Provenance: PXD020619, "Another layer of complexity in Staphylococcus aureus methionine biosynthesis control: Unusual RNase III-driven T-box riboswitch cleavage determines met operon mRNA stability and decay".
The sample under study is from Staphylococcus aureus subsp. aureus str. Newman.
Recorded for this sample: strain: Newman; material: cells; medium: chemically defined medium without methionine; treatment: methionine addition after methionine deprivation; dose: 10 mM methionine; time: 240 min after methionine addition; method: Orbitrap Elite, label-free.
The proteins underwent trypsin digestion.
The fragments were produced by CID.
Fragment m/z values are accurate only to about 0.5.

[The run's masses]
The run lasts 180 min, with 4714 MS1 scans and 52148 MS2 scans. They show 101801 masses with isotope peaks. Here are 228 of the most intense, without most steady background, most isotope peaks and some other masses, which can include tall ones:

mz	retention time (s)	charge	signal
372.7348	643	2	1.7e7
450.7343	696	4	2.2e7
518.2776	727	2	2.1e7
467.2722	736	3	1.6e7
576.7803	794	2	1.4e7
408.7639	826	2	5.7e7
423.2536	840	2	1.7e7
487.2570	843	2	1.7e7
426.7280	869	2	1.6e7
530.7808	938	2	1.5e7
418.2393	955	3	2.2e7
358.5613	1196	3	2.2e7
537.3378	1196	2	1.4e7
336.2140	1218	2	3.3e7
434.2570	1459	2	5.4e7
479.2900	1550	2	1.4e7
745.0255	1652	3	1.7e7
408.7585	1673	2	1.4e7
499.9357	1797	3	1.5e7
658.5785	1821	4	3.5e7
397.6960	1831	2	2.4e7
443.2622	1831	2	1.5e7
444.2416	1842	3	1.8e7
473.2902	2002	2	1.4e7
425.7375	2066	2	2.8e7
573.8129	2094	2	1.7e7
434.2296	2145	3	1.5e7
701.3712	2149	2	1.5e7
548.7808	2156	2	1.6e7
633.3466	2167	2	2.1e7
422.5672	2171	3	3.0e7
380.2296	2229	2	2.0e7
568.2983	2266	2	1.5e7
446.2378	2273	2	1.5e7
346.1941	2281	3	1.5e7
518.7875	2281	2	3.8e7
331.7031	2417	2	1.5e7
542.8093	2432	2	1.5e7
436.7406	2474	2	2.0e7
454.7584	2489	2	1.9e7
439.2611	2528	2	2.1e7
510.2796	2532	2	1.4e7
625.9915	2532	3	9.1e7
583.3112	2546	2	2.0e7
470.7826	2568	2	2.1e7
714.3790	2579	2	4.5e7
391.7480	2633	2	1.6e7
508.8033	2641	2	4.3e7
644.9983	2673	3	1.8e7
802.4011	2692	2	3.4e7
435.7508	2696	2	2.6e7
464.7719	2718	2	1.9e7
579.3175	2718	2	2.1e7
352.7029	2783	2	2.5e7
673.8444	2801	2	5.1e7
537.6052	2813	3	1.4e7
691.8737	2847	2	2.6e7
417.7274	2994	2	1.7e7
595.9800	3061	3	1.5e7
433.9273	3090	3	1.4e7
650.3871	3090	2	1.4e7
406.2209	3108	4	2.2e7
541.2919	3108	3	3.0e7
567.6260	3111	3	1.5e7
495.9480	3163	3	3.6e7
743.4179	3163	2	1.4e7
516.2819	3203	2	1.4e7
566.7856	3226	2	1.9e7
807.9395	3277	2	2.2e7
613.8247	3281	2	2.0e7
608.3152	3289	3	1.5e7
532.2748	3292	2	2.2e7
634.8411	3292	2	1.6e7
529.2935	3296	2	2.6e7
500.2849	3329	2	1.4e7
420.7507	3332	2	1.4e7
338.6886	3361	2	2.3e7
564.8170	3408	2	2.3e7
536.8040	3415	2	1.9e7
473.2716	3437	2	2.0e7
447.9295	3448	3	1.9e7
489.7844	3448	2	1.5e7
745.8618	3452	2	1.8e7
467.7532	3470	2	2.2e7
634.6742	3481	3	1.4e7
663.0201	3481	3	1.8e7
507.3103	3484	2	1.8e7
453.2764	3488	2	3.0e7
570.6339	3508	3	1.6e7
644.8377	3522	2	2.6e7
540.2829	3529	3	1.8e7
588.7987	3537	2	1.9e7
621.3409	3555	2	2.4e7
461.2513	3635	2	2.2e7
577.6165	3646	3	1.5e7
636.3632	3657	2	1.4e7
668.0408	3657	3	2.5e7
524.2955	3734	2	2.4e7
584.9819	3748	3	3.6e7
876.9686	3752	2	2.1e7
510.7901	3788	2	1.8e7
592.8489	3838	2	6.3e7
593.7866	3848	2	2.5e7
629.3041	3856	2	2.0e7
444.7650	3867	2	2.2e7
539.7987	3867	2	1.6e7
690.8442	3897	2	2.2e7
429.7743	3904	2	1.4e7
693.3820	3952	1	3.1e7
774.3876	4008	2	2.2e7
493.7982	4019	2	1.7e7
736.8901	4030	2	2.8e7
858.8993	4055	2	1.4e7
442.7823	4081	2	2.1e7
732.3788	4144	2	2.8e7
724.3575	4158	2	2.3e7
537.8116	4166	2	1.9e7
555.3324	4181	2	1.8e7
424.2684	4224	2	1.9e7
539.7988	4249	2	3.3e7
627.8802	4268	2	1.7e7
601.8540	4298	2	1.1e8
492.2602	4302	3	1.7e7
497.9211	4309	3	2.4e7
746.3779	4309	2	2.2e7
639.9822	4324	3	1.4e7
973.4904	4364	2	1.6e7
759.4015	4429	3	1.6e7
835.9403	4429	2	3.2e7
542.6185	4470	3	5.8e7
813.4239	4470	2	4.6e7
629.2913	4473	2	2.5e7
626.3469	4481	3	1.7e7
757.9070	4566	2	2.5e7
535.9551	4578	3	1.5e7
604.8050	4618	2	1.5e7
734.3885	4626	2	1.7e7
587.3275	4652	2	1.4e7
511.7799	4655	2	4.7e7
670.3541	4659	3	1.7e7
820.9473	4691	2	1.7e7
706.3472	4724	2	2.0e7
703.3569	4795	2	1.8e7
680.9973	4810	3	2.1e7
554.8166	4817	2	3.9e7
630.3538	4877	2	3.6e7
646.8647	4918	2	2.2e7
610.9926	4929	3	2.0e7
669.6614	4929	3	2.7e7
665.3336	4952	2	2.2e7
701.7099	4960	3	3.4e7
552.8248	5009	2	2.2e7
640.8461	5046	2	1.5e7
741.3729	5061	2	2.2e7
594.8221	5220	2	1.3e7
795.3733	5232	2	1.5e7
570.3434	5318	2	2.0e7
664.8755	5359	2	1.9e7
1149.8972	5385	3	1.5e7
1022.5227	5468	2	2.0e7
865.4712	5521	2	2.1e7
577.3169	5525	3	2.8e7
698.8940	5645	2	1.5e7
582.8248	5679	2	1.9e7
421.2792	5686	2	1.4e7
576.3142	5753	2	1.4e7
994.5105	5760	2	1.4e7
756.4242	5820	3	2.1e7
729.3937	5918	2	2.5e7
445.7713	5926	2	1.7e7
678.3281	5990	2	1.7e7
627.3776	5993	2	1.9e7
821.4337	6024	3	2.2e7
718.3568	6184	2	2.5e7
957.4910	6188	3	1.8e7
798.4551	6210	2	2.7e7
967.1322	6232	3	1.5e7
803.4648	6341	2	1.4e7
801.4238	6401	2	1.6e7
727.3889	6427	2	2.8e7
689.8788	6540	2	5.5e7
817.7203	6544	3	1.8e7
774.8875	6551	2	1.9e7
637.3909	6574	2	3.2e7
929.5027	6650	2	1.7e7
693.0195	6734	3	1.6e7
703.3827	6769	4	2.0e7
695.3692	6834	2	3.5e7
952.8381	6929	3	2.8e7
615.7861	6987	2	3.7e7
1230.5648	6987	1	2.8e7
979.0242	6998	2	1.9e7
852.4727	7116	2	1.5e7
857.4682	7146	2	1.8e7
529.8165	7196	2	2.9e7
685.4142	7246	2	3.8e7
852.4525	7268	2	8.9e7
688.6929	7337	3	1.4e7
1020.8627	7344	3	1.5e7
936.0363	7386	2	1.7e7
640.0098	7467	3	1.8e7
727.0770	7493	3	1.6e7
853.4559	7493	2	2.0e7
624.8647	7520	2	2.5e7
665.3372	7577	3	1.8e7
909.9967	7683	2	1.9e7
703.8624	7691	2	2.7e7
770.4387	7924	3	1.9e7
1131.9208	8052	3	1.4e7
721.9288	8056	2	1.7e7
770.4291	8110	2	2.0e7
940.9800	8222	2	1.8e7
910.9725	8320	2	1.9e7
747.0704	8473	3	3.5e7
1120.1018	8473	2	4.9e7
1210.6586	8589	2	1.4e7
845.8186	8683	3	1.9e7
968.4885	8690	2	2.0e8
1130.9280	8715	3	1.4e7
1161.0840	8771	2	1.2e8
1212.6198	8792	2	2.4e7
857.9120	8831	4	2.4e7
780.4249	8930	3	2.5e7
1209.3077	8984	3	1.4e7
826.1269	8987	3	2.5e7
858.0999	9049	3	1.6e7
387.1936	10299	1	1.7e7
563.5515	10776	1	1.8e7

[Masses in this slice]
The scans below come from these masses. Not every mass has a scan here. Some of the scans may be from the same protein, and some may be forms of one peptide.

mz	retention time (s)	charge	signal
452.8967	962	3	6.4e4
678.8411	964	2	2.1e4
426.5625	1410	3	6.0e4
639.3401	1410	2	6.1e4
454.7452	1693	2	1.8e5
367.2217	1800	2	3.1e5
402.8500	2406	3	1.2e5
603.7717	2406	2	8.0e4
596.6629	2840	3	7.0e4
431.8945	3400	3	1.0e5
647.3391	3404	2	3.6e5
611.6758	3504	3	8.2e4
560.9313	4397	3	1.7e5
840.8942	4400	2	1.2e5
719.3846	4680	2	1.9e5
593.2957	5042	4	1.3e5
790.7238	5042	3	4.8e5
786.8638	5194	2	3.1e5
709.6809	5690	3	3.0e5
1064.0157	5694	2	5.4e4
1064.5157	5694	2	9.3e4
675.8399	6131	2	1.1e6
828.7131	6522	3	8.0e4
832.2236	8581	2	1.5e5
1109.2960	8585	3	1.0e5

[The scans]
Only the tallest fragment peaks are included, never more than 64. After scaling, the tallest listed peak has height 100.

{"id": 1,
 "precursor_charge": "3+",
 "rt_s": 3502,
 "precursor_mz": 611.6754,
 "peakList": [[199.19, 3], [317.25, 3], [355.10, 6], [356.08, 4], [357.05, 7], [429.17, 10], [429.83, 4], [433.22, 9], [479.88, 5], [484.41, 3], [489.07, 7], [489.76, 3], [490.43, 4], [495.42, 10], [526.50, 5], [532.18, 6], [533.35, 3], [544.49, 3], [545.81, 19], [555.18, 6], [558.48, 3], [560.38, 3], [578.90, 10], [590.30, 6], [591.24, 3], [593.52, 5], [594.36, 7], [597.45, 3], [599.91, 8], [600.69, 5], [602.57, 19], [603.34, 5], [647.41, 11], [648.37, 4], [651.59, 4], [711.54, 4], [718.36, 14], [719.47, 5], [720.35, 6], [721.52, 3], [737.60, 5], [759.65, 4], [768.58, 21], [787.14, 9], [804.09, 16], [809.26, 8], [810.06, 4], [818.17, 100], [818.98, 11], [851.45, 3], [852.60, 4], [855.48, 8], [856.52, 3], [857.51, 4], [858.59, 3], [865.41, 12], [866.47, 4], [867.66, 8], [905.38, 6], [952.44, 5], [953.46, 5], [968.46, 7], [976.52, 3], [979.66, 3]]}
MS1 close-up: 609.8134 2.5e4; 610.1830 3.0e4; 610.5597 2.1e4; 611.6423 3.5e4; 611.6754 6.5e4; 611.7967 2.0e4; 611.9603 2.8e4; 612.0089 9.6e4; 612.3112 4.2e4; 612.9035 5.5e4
Assignment: VVVNKEGEIFADVTGKK
Confidence: almost certain
From: DNA-binding protein (ylxR, W8TU12)
What each peak is:
mz,ion
199.19,b(2)
433.22,y(4)
489.76,y(9)^2+
578.90,y(16)^3+
647.41,y(6) or y(12)^2+
718.36,y(7)
719.47,y(7) iso1
768.58,y(14)^2+
818.17,y(15)^2+
855.48,b(8)
856.52,b(8) iso1
865.41,y(8)
866.47,y(8) iso1
867.66,y(16)^2+
968.46,b(9)

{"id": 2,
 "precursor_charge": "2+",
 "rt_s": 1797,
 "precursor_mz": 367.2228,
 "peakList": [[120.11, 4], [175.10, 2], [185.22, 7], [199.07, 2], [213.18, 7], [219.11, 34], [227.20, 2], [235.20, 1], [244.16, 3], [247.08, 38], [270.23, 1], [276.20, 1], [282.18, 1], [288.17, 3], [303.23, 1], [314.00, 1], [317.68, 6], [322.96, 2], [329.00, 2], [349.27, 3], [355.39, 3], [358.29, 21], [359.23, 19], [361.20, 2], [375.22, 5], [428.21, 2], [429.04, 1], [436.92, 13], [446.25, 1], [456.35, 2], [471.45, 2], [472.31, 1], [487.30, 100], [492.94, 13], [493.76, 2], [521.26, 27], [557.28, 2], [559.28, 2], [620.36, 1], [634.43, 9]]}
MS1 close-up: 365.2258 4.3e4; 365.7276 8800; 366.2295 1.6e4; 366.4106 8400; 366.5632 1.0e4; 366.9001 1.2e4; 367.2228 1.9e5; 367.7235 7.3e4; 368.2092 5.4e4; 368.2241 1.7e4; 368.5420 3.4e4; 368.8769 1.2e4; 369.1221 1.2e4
Assignment: FAGVALR
Confidence: more likely than not
From: lysostaphin (GJH15_04595, A0A6A8FA78), if the peptide is right
What each peak is:
mz,ion
175.10,y(1)
219.11,b(2)
288.17,y(2)
358.29,parent-H2O^2+
359.23,y(3)
375.22,b(4)
428.21,b(5)-H2O
446.25,b(5)
559.28,b(6)

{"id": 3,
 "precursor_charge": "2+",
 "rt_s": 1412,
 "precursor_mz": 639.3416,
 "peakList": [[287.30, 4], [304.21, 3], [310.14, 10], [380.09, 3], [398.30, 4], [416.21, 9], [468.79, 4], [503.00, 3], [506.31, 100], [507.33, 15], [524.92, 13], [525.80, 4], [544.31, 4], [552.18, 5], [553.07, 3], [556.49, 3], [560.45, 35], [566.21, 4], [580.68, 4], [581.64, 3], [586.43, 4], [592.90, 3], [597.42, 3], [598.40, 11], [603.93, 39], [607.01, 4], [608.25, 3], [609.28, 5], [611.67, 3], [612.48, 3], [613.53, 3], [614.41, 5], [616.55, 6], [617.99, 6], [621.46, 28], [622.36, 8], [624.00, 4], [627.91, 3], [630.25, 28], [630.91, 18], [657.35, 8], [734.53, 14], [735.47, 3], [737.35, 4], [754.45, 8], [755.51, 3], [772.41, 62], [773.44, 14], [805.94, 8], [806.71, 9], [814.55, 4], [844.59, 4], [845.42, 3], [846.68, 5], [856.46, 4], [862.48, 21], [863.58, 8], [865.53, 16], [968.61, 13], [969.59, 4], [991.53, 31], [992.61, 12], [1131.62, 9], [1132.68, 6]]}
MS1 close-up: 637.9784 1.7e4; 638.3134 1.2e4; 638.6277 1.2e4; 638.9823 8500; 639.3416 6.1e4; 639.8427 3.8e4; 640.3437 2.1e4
Assignment: ASKEQLDPVYK
Confidence: almost certain
From: DNA-binding protein (ylxR, W8TU12)
What each peak is:
mz,ion
287.30,b(3)
310.14,y(2)
398.30,b(4)-H2O
416.21,b(4)
506.31,y(4)
507.33,y(4) iso1
544.31,b(5)
560.45,y(9)^2+
603.93,y(10)^2+
621.46,y(5)
622.36,y(5) iso1
630.25,parent-H2O^2+
657.35,b(6)
734.53,y(6)
735.47,y(6) iso1
754.45,b(7)-H2O
772.41,b(7)
773.44,b(7) iso1
862.48,y(7)
863.58,y(7) iso1
968.61,b(9)
969.59,b(9) iso1
991.53,y(8)
992.61,y(8) iso1
1131.62,b(10)
1132.68,b(10) iso1

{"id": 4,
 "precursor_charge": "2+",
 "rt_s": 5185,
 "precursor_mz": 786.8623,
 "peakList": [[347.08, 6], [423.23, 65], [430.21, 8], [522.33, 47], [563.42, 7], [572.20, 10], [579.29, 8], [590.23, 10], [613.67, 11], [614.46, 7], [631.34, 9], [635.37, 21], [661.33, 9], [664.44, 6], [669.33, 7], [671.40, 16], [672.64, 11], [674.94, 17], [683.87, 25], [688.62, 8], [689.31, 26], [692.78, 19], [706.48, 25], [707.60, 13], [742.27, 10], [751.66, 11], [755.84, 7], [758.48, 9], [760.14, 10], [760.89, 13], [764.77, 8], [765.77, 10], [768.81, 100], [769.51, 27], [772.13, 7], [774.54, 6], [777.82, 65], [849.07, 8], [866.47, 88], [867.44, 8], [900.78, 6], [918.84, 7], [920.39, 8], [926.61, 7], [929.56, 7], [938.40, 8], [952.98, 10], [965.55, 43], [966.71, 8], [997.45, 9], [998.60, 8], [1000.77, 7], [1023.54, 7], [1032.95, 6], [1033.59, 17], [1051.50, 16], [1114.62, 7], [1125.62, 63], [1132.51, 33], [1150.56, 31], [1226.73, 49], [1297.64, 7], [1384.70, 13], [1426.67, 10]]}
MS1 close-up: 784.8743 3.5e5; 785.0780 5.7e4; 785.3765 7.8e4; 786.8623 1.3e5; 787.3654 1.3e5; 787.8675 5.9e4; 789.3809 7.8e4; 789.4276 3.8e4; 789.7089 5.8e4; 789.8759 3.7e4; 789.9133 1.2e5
Assignment: GMGTTC(+57.02)VC(+57.02)ALVFEK
Confidence: almost certain
From: protein-serine/threonine phosphatase (NWMN_1129, A0A0H3K886)
What each peak is:
mz,ion
347.08,b(4)
423.23,y(3)
430.21,b(5)-H2O
522.33,y(4)
563.42,y(9)^2+
590.23,b(6)-H2O
635.37,y(5)
664.44,y(11)^2+
683.87,y(12)-H2O^2+
689.31,b(7)-H2O
706.48,y(6)
707.60,y(6) iso1
758.48,y(13)^2+
777.82,parent-H2O^2+
866.47,y(7)
920.39,b(9)-H2O
938.40,b(9)
965.55,y(8)
966.71,y(8) iso1
1023.54,a(10)
1051.50,b(10)
1125.62,y(9)
1132.51,b(11)-H2O
1150.56,b(11)
1226.73,y(10)
1297.64,b(12)
1384.70,y(12)
1426.67,b(13)

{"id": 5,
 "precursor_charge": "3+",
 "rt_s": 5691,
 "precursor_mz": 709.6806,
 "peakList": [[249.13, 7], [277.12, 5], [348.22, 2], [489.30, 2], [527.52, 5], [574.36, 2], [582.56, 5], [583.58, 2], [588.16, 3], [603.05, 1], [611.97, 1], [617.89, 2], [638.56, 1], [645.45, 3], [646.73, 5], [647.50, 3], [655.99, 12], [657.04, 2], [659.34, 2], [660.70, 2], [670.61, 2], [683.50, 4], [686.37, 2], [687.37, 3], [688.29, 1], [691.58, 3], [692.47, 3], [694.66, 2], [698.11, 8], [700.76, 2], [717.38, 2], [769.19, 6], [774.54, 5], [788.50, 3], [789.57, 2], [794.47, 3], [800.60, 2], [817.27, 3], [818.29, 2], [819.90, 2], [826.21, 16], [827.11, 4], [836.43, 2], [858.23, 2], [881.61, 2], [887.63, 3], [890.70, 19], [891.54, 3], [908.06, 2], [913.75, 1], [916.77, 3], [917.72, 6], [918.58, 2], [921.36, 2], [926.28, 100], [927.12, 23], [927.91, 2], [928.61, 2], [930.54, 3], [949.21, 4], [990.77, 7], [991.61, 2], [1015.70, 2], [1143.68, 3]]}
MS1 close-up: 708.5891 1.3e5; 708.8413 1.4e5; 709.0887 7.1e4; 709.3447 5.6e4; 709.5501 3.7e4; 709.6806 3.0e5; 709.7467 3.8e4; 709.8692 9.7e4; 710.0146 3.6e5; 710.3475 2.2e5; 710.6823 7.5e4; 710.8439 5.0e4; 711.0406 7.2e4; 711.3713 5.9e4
Assignment: FEAENLIEQHQAENWLR
Confidence: almost certain
From: protein-serine/threonine phosphatase (NWMN_1129, A0A0H3K886)
What each peak is:
mz,ion
249.13,a(2)
277.12,b(2)
348.22,b(3)
527.52,y(8)^2+
655.99,y(10)^2+
686.37,b(6)-H2O
687.37,b(6)-NH3
688.29,b(6)-NH3 iso1
717.38,y(5)
769.19,y(12)^2+
788.50,y(6)
789.57,y(6) iso1
826.21,y(13)^2+
890.70,y(14)^2+
926.28,y(15)^2+
990.77,y(16)^2+

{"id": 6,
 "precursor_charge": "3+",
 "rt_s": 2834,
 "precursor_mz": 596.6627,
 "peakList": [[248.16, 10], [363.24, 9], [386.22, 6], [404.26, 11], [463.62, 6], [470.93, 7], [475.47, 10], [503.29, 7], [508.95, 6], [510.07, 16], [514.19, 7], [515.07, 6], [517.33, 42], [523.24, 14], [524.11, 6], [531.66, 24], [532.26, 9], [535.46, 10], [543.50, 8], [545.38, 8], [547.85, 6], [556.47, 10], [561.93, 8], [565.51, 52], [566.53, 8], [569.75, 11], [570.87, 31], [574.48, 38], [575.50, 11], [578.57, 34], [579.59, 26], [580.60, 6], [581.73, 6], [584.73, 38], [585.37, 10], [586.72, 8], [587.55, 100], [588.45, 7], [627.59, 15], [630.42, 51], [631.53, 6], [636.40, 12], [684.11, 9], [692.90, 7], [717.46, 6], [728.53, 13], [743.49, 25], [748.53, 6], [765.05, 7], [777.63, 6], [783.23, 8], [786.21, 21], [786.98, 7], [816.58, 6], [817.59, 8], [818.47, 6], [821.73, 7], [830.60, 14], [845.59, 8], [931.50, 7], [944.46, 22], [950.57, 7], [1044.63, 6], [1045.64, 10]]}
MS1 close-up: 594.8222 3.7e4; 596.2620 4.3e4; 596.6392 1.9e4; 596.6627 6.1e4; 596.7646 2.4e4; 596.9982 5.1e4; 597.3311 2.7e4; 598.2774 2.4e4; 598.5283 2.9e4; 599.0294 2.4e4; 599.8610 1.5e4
Assignment: IKEATAETNSLIIEQK
Confidence: almost certain
From: Uncharacterized protein (NWMN_2036, A0A0H3K9T3)
What each peak is:
mz,ion
386.22,y(3)-H2O
404.26,y(3)
517.33,y(4)
523.24,b(10)^2+ or y(9)^2+
543.50,b(5)
570.87,b(11)-H2O^2+
587.55,y(10)^2+
627.59,b(12)-H2O^2+
630.42,y(5)
631.53,y(5) iso1
636.40,b(12)^2+
684.11,b(13)-H2O^2+
692.90,b(13)^2+
743.49,y(6)
830.60,y(7)
944.46,y(8)
1045.64,y(9) or b(10)

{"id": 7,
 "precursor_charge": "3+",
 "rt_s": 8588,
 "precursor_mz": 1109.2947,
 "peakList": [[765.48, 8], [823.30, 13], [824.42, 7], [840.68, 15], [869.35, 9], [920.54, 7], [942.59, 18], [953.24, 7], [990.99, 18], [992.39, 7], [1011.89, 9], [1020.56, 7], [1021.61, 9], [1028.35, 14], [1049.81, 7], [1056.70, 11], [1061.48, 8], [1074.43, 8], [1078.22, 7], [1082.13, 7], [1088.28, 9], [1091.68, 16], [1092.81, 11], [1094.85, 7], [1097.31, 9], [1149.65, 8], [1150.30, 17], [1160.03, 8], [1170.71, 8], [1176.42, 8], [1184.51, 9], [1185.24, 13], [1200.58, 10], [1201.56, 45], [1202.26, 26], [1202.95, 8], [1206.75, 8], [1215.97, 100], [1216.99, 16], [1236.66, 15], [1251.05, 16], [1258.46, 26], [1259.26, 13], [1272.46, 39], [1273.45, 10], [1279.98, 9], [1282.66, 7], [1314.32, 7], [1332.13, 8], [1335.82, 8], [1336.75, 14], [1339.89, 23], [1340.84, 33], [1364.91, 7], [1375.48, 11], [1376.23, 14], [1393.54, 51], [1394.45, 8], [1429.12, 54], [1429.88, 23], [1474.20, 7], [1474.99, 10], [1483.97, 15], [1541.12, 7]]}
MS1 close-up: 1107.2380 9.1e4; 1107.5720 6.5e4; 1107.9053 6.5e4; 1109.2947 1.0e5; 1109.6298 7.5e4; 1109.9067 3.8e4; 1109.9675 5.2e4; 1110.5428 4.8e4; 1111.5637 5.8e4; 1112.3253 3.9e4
Assignment: ELLIANQLPVIVHEASATDKLHQLFQVIGK picked at isotope +1
Confidence: less likely
Not ruled out: ELLIANQLPVIVHEASATDKLHQ(+0.98)LFQVIGK (less likely); ELLIANQLPVIVHEASATDKLHQLFQ(+0.98)VIGK (less likely)
The 1 Da shift has two readings: isotope or deamidation.
From: Uncharacterized protein (NWMN_2036, A0A0H3K9T3), if the peptide is right
What each peak is for the first candidate:
mz,ion
765.48,b(7)-NH3
992.39,b(9)
1011.89,y(18)^2+
1028.35,y(28)^3+
1061.48,y(19)^2+
1091.68,b(10)
1092.81,b(10) iso1
1206.75,y(22)-H2O^2+
1215.97,y(22)^2+
1272.46,y(23)^2+
1336.75,y(24)^2+
1393.54,y(25)^2+
1429.12,y(26)^2+

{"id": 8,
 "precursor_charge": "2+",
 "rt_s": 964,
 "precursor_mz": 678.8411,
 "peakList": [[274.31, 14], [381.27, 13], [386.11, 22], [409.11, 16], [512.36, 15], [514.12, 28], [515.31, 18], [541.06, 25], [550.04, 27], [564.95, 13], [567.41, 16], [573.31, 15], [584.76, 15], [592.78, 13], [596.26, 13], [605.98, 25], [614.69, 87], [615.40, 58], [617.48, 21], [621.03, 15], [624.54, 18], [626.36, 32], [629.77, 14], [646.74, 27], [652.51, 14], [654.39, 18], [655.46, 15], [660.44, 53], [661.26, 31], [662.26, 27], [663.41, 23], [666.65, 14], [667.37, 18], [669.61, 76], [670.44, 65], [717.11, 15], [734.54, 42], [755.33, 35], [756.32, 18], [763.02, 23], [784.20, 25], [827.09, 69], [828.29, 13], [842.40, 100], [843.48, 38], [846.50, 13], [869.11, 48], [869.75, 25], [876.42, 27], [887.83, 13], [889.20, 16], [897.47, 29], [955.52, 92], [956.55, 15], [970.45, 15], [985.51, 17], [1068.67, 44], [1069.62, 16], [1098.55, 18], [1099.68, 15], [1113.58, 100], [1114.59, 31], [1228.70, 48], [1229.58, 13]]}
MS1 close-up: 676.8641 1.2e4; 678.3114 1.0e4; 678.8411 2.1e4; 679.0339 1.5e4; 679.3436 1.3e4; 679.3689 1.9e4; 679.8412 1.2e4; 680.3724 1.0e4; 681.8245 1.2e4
Assignment: KC(+57.02)ILSNEMHPK
Confidence: almost certain
From: DNA-binding protein (ylxR, W8TU12)
What each peak is:
mz,ion
381.27,y(3)
512.36,y(4)
515.31,b(4)
605.98,b(10)^2+ or y(10)-H2O^2+
669.61,parent-H2O^2+
755.33,y(6)
756.32,y(6) iso1
842.40,y(7)
843.48,y(7) iso1
955.52,y(8)
956.55,y(8) iso1
1068.67,y(9)
1069.62,y(9) iso1
1113.58,b(9)
1114.59,b(9) iso1
1228.70,y(10)
1229.58,y(10) iso1

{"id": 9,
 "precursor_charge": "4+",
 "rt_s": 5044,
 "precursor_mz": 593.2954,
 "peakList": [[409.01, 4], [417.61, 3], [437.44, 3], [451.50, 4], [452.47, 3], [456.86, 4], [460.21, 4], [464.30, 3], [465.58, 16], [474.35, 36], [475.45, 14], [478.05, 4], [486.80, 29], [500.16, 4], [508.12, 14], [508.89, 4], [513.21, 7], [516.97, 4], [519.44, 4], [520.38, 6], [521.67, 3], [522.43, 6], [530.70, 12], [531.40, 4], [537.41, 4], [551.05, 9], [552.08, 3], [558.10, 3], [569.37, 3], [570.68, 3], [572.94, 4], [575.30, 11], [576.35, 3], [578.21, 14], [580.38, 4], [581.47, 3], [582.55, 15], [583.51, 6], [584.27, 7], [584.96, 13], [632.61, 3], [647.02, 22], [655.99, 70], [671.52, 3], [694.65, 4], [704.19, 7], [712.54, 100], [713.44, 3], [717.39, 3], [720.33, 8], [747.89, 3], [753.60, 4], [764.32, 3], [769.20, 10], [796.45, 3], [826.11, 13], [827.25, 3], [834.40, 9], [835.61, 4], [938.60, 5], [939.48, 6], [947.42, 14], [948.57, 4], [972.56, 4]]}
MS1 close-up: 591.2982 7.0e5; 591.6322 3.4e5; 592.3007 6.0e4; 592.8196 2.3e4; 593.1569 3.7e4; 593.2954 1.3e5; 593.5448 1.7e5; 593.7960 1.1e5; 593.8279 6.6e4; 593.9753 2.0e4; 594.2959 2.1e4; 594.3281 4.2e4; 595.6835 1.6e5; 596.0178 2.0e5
Compared with scan 5, the neutral mass is about 243.13 Da heavier. Shared peaks include that scan's y(5), y(10)^2+, y(12)^2+ and y(13)^2+. Shifted by that mass: that scan's b(2) to 520.38 (b(4) here).
Assignment: SRFEAENLIEQHQAENWLR
Confidence: highly likely
From: protein-serine/threonine phosphatase (NWMN_1129, A0A0H3K886)
What each peak is:
mz,ion
474.35,y(3)
475.45,y(3) iso1
520.38,b(4)
530.70,b(9)^2+
551.05,y(13)^3+
647.02,y(10)-H2O^2+
655.99,y(10)^2+
712.54,y(11)^2+
717.39,y(5)
720.33,b(6)
769.20,y(12)^2+
826.11,y(13)^2+
834.40,b(7)
947.42,b(8)
948.57,b(8) iso1

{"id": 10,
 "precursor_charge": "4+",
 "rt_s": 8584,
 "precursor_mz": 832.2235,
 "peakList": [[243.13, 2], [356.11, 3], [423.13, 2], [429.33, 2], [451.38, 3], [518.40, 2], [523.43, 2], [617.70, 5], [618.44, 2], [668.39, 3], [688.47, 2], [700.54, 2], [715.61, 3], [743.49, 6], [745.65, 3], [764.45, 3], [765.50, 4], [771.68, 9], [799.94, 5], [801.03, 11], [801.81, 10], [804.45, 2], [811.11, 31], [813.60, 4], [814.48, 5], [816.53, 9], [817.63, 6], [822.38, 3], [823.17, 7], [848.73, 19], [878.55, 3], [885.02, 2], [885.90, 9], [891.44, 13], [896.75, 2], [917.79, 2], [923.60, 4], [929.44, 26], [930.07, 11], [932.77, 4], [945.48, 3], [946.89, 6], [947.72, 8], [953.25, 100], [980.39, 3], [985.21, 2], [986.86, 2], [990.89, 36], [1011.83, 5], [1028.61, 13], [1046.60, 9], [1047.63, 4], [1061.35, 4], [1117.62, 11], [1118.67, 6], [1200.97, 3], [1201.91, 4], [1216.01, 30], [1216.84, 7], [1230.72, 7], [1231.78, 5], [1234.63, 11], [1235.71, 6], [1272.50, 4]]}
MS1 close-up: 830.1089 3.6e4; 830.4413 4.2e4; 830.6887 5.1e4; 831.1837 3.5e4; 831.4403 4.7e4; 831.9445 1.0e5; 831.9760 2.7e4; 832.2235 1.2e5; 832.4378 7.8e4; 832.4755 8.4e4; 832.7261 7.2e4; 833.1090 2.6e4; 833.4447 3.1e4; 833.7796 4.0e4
Assignment: ELLIANQLPVIVHEASATDKLHQLFQVIGK picked at isotope +1
Confidence: highly likely
From: Uncharacterized protein (NWMN_2036, A0A0H3K9T3)
What each peak is:
mz,ion
243.13,b(2)
356.11,b(3)
451.38,b(4)-H2O
765.50,b(7)-NH3
804.45,y(7)
811.11,y(22)^3+
848.73,y(23)^3+
929.44,y(25)^3+
953.25,y(26)^3+
990.89,y(27)^3+
1011.83,y(18)^2+
1028.61,y(28)^3+
1061.35,y(19)^2+
1117.62,y(20)^2+
1216.01,y(22)^2+
1272.50,y(23)^2+

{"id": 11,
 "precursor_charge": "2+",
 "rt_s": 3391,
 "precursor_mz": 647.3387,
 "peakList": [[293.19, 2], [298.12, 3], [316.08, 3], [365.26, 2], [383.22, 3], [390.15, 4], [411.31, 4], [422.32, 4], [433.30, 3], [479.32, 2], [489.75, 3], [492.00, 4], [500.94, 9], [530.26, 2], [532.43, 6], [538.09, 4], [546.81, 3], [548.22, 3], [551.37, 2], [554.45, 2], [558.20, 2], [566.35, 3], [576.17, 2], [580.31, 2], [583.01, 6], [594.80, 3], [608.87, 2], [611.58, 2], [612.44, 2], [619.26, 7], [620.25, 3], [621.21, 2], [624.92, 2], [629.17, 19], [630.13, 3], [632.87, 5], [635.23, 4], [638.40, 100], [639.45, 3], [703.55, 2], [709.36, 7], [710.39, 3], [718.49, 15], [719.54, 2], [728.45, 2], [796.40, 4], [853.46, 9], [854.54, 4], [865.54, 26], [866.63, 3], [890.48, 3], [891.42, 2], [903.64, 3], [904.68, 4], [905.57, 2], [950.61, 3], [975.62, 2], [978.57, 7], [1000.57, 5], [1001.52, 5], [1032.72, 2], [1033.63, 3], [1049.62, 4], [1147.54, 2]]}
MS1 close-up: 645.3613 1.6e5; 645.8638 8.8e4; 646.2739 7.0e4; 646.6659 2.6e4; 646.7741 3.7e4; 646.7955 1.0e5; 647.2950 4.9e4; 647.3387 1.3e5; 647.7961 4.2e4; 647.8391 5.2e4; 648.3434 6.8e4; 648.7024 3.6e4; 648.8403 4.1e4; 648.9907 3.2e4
Compared with scan 1, this peptide measures about 539.34 Da lighter. The peaks in common include that scan's y(4), y(7) and y(8). Shifted by that mass: that scan's b(8) to 316.08 (b(3) here).
Assignment: EGEIFADVTGKK
Confidence: almost certain
From: DNA-binding protein (ylxR, W8TU12)
What each peak is:
mz,ion
298.12,b(3)-H2O
316.08,b(3)
411.31,b(4)-H2O
433.30,y(4)
532.43,y(5)
558.20,b(5)-H2O
629.17,b(6)-H2O or y(6)-H2O
638.40,parent-H2O^2+
718.49,y(7)
719.54,y(7) iso1
865.54,y(8)
866.63,y(8) iso1
978.57,y(9)
1001.52,b(10)-H2O

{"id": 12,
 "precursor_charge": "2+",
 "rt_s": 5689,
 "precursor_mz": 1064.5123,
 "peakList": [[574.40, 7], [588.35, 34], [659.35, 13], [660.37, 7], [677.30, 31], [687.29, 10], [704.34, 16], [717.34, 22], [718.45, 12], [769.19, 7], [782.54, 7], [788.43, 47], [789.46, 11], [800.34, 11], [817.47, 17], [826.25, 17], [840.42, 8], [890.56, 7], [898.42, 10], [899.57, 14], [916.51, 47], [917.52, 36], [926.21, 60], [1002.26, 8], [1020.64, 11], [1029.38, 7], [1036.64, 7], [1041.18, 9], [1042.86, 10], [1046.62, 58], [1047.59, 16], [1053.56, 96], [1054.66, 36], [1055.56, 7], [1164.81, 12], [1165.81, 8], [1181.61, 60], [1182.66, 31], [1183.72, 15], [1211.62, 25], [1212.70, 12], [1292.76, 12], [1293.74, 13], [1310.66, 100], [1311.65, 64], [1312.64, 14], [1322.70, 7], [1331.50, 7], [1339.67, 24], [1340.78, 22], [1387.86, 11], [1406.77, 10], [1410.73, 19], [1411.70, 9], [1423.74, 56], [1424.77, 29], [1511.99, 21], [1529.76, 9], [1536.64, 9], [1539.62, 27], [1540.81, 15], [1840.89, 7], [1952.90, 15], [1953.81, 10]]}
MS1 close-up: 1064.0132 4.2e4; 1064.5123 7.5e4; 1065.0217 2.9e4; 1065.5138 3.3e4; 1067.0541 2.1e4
Assignment: FEAENLIEEHQAENWLR
Confidence: about even
Not ruled out: FEAENLIEQHQAENWLR picked at isotope +1 (about even)
More than one peptide fits the precursor and some of the fragments.
From: protein-serine/threonine phosphatase (NWMN_1129, A0A0H3K886) (or a close relative), if the peptide is right
What each peak is for the first candidate:
mz,ion
574.40,b(5)-NH3
588.35,y(4)
687.29,b(6)-NH3
704.34,b(6)
717.34,y(5)
718.45,y(5) iso1
788.43,y(6)
800.34,b(7)-NH3
817.47,b(7)
898.42,y(7)-H2O
899.57,y(7)-NH3
916.51,y(7)
917.52,y(7) iso1
1036.64,y(8)-NH3
1053.56,y(8)
1054.66,y(8) iso1
1293.74,y(10)-H2O
1311.65,y(10)
1312.64,y(10) iso1
1322.70,b(11)-H2O
1406.77,y(11)-H2O
1411.70,b(12)
1424.77,y(11)
1840.89,b(15)

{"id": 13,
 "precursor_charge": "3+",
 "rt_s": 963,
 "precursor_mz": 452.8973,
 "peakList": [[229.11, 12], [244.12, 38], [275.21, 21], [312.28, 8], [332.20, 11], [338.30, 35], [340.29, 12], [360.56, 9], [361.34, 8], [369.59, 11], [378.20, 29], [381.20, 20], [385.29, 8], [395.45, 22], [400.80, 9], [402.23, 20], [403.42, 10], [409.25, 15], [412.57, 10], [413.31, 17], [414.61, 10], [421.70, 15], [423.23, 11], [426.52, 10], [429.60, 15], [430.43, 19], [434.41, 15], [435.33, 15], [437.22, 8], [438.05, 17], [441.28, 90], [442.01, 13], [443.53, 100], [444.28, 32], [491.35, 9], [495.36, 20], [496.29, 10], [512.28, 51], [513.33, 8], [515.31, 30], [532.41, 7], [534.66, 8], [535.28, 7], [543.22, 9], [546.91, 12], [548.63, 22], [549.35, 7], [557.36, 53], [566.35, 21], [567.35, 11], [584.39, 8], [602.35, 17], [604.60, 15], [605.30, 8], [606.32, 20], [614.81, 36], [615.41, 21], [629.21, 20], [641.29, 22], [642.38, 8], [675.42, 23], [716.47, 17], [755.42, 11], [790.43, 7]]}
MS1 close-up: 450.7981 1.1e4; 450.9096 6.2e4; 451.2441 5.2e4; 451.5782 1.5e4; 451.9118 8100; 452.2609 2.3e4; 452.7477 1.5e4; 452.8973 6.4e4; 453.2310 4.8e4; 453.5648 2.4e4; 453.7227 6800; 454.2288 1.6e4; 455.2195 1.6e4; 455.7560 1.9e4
The same neutral mass as scan 8, in a different charge state and at about the same time. The peaks in common include that scan's b(4), y(3), y(4) and y(6).
Assignment: KC(+57.02)ILSNEMHPK
Confidence: almost certain
From: DNA-binding protein (ylxR, W8TU12)
What each peak is:
mz,ion
244.12,y(2)
312.28,y(5)-H2O^2+
378.20,y(6)^2+
381.20,y(3)
402.23,b(3)
421.70,y(7)^2+
423.23,b(7)^2+
512.28,y(4)
513.33,y(4) iso1
515.31,b(4)
534.66,y(9)^2+
557.36,b(9)^2+
602.35,b(5)
614.81,y(10)^2+
641.29,y(5)
642.38,y(5) iso1
716.47,b(6)
755.42,y(6)

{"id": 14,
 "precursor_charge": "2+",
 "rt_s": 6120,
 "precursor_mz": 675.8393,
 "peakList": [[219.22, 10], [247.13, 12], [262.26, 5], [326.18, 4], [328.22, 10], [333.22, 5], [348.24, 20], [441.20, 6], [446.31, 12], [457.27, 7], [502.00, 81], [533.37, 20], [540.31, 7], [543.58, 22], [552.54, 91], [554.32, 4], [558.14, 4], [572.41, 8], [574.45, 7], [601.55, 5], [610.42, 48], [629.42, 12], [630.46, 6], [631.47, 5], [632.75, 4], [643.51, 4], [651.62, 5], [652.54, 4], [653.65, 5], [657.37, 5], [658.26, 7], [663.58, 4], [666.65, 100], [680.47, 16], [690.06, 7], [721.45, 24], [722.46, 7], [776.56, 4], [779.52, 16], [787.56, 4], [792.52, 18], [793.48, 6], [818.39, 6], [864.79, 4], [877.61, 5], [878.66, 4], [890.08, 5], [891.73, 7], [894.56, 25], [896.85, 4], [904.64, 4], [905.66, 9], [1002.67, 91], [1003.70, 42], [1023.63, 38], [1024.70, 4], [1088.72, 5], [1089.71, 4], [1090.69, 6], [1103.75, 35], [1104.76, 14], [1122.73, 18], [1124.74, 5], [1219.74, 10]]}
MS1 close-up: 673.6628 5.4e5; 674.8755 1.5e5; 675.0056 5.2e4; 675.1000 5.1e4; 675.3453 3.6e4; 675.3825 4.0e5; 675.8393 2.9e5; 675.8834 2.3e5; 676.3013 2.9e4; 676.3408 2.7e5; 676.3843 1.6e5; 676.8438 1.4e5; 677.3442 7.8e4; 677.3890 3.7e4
Assignment: no reliable match

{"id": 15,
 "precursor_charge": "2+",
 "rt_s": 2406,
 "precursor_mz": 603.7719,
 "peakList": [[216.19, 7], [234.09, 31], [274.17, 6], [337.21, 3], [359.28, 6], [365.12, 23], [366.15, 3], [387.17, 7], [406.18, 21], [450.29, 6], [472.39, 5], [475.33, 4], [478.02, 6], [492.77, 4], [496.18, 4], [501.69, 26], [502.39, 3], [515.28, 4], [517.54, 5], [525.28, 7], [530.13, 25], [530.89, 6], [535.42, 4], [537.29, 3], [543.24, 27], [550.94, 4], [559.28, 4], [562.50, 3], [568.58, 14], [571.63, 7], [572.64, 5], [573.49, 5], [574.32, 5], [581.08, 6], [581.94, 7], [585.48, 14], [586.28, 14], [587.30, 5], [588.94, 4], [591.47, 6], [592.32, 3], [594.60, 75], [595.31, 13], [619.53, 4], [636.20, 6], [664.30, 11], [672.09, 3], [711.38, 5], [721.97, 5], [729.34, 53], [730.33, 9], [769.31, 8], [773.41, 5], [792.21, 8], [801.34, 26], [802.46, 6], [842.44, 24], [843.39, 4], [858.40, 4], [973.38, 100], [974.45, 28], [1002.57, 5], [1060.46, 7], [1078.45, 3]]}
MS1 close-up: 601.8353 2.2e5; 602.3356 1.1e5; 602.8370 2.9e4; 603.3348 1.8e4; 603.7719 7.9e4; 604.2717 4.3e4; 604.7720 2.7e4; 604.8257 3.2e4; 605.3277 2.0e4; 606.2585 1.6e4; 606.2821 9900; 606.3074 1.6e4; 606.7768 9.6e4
Assignment: FGC(+57.02)IWHGDSK
Confidence: almost certain
From: Uncharacterized protein (NWMN_2036, A0A0H3K9T3)
What each peak is:
mz,ion
216.19,y(2)-H2O
234.09,y(2)
337.21,a(3)
365.12,b(3)
366.15,b(3) iso1
406.18,y(4)
450.29,a(4)
501.69,y(8)^2+
525.28,y(5)-H2O
530.13,y(9)^2+
543.24,y(5)
594.60,parent-H2O^2+
664.30,b(5)
711.38,y(6)-H2O
729.34,y(6)
730.33,y(6) iso1
801.34,b(6)
802.46,b(6) iso1
842.44,y(7)
843.39,y(7) iso1
858.40,b(7)
973.38,b(8)
974.45,b(8) iso1
1002.57,y(8)
1060.46,b(9)

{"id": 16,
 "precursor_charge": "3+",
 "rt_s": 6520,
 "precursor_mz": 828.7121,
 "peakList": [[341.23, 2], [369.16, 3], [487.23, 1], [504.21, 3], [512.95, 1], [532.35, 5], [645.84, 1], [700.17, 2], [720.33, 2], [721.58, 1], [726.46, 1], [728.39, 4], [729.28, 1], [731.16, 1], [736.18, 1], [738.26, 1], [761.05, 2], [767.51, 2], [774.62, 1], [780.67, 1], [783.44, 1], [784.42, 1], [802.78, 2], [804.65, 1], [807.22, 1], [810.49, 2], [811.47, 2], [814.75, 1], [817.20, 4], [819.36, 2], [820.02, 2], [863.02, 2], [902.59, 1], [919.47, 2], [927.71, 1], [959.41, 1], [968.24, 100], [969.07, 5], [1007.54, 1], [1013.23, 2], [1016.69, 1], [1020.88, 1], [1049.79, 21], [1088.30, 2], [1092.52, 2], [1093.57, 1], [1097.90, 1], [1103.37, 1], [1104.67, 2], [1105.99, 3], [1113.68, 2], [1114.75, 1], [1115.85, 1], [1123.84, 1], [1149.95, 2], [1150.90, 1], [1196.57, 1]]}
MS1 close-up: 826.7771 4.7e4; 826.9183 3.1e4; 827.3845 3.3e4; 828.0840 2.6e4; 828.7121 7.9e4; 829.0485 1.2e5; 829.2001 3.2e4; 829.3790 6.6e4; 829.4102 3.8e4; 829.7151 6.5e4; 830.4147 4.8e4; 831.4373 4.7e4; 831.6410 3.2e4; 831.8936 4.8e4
Assignment: EGSLYPLSYYDGDWYGEDKVK
Confidence: almost certain
From: Uncharacterized protein (NWMN_2036, A0A0H3K9T3)
What each peak is:
mz,ion
369.16,b(4)-H2O
532.35,b(5)-H2O
700.17,y(17)^3+
863.02,y(14)^2+
968.24,y(16)^2+
1049.79,y(17)^2+
1105.99,y(18)^2+

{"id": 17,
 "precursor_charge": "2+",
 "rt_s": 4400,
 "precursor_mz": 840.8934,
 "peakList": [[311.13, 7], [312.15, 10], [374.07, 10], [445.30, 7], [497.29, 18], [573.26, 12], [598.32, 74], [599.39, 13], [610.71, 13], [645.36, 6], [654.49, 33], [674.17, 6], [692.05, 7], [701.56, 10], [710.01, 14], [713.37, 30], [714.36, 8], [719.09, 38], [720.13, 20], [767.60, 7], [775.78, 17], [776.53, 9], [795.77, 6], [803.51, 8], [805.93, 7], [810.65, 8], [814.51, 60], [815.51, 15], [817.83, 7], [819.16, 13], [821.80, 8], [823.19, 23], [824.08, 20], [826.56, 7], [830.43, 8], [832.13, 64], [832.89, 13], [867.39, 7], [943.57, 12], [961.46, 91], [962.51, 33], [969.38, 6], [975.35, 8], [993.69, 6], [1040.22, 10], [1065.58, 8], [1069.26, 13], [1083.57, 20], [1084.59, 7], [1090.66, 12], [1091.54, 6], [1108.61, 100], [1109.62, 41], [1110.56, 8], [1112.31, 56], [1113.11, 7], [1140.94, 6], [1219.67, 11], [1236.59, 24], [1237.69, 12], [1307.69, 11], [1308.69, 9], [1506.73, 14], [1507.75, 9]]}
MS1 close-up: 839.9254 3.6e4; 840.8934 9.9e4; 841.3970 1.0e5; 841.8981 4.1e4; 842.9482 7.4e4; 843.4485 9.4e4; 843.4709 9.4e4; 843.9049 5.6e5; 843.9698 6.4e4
Assignment: MLEAQFFTDTGQHR
Confidence: almost certain
From: protein-serine/threonine phosphatase (NWMN_1129, A0A0H3K886)
What each peak is:
mz,ion
312.15,y(2)
374.07,b(3)
445.30,b(4)
497.29,y(4)
573.26,b(5)
598.32,y(5)
599.39,y(5) iso1
645.36,y(11)-H2O^2+
654.49,y(11)^2+
710.01,y(12)-H2O^2+
713.37,y(6)
714.36,y(6) iso1
719.09,y(12)^2+
814.51,y(7)
815.51,y(7) iso1
832.13,parent-H2O^2+
867.39,b(7)
943.57,y(8)-H2O
961.46,y(8)
962.51,y(8) iso1
1065.58,b(9)-H2O
1083.57,b(9)
1084.59,b(9) iso1
1108.61,y(9)
1109.62,y(9) iso1
1219.67,y(10)-NH3
1236.59,y(10)
1237.69,y(10) iso1
1307.69,y(11)
1308.69,y(11) iso1
1506.73,b(13)
1507.75,b(13) iso1

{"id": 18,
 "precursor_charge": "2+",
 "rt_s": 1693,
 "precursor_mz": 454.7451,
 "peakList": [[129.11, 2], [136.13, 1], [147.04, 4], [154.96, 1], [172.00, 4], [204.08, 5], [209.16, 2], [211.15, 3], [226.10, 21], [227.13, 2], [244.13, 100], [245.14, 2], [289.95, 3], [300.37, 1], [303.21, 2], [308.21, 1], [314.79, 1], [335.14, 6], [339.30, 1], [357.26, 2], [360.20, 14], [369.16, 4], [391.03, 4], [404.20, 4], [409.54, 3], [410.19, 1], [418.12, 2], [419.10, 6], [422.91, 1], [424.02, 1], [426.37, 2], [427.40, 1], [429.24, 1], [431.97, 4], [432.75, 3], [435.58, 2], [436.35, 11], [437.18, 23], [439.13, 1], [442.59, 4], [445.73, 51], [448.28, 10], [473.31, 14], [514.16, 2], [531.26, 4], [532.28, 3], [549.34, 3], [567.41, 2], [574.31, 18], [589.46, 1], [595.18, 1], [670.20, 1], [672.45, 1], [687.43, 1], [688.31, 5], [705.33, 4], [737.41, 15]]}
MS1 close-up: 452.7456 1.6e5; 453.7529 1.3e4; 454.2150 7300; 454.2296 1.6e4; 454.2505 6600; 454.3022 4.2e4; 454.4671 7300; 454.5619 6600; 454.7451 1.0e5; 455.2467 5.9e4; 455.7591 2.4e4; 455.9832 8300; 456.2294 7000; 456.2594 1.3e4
Assignment: (+57.02)-NYLGSIGK
Confidence: highly likely
From: lysostaphin (GJH15_04595, A0A6A8FA78)
What each peak is:
mz,ion
147.04,y(1)
172.00,b(1)
204.08,y(2)
335.14,b(2)
360.20,y(7)-H2O^2+
369.16,y(7)^2+
404.20,y(4)
445.73,parent-H2O^2+
448.28,b(3)
574.31,y(6)
688.31,b(6)-NH3
705.33,b(6)
737.41,y(7)

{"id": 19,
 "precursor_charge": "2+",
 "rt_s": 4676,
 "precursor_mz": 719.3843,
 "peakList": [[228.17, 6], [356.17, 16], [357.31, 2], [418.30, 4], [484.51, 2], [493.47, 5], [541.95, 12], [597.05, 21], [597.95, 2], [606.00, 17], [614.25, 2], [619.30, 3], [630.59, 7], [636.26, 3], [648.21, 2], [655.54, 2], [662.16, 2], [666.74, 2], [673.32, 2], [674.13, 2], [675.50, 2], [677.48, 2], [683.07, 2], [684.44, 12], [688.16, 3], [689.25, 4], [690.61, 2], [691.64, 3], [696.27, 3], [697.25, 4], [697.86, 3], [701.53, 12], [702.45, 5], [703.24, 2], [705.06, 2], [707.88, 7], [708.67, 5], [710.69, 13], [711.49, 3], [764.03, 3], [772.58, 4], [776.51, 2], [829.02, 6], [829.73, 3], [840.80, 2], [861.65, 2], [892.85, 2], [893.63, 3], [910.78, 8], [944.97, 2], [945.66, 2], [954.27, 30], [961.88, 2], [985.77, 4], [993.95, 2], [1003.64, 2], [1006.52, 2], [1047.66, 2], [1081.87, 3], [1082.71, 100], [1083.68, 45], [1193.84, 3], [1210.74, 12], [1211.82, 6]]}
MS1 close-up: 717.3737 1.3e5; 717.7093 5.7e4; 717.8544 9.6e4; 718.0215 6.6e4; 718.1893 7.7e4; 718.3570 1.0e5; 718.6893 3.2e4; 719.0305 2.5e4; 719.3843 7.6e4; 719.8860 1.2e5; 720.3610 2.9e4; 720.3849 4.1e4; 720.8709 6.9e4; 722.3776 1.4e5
Assignment: unassigned

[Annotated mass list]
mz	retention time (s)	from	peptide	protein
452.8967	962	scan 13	KC(+57.02)ILSNEMHPK	ylxR
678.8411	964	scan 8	KC(+57.02)ILSNEMHPK	ylxR
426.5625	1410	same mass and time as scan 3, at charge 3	ASKEQLDPVYK	ylxR
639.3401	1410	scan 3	ASKEQLDPVYK	ylxR
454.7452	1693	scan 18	(+57.02)-NYLGSIGK	lysostaphin (A0A6A8FA78)
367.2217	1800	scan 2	FAGVALR (uncertain)	lysostaphin (A0A6A8FA78), if the peptide is right
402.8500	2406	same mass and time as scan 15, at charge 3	FGC(+57.02)IWHGDSK	Uncharacterized protein (A0A0H3K9T3)
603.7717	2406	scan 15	FGC(+57.02)IWHGDSK	Uncharacterized protein (A0A0H3K9T3)
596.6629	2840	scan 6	IKEATAETNSLIIEQK	Uncharacterized protein (A0A0H3K9T3)
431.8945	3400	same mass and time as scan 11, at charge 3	EGEIFADVTGKK	ylxR
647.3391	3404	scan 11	EGEIFADVTGKK	ylxR
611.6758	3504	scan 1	VVVNKEGEIFADVTGKK	ylxR
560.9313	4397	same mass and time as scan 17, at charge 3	MLEAQFFTDTGQHR	protein-serine/threonine phosphatase (A0A0H3K886)
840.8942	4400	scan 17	MLEAQFFTDTGQHR	protein-serine/threonine phosphatase (A0A0H3K886)
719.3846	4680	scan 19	unlabelled	-
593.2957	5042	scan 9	SRFEAENLIEQHQAENWLR	protein-serine/threonine phosphatase (A0A0H3K886)
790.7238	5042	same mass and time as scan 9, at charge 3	SRFEAENLIEQHQAENWLR	protein-serine/threonine phosphatase (A0A0H3K886)
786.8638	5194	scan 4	GMGTTC(+57.02)VC(+57.02)ALVFEK	protein-serine/threonine phosphatase (A0A0H3K886)
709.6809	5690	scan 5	FEAENLIEQHQAENWLR	protein-serine/threonine phosphatase (A0A0H3K886)
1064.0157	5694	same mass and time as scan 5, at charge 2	FEAENLIEQHQAENWLR	protein-serine/threonine phosphatase (A0A0H3K886)
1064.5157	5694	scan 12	FEAENLIEEHQAENWLR (uncertain)	protein-serine/threonine phosphatase (A0A0H3K886) (or a close relative), if the peptide is right
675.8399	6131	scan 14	unlabelled	-
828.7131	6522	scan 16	EGSLYPLSYYDGDWYGEDKVK	Uncharacterized protein (A0A0H3K9T3)
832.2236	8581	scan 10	ELLIANQLPVIVHEASATDKLHQLFQVIGK picked at isotope +1	Uncharacterized protein (A0A0H3K9T3)
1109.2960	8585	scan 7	ELLIANQLPVIVHEASATDKLHQLFQVIGK picked at isotope +1 (only a guess)	Uncharacterized protein (A0A0H3K9T3), if the peptide is right

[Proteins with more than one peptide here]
- Scans 1, 3, 8, 11 and 13: 4 peptides of DNA-binding protein (ylxR, W8TU12). These scans cover residues 10-20, 26-42 and 71-81 of its 94 residues.
- Scans 4, 5, 9 and 17: 4 peptides of protein-serine/threonine phosphatase (NWMN_1129, A0A0H3K886). These scans cover residues 1-14, 58-76 and 98-111 of its 247 residues. Scan 12 may belong here too.
- Scans 6, 10, 15 and 16: 4 peptides of Uncharacterized protein (NWMN_2036, A0A0H3K9T3). These scans cover residues 48-77, 202-217, 348-368 and 371-380 of its 397 residues. Scan 7 may belong here too.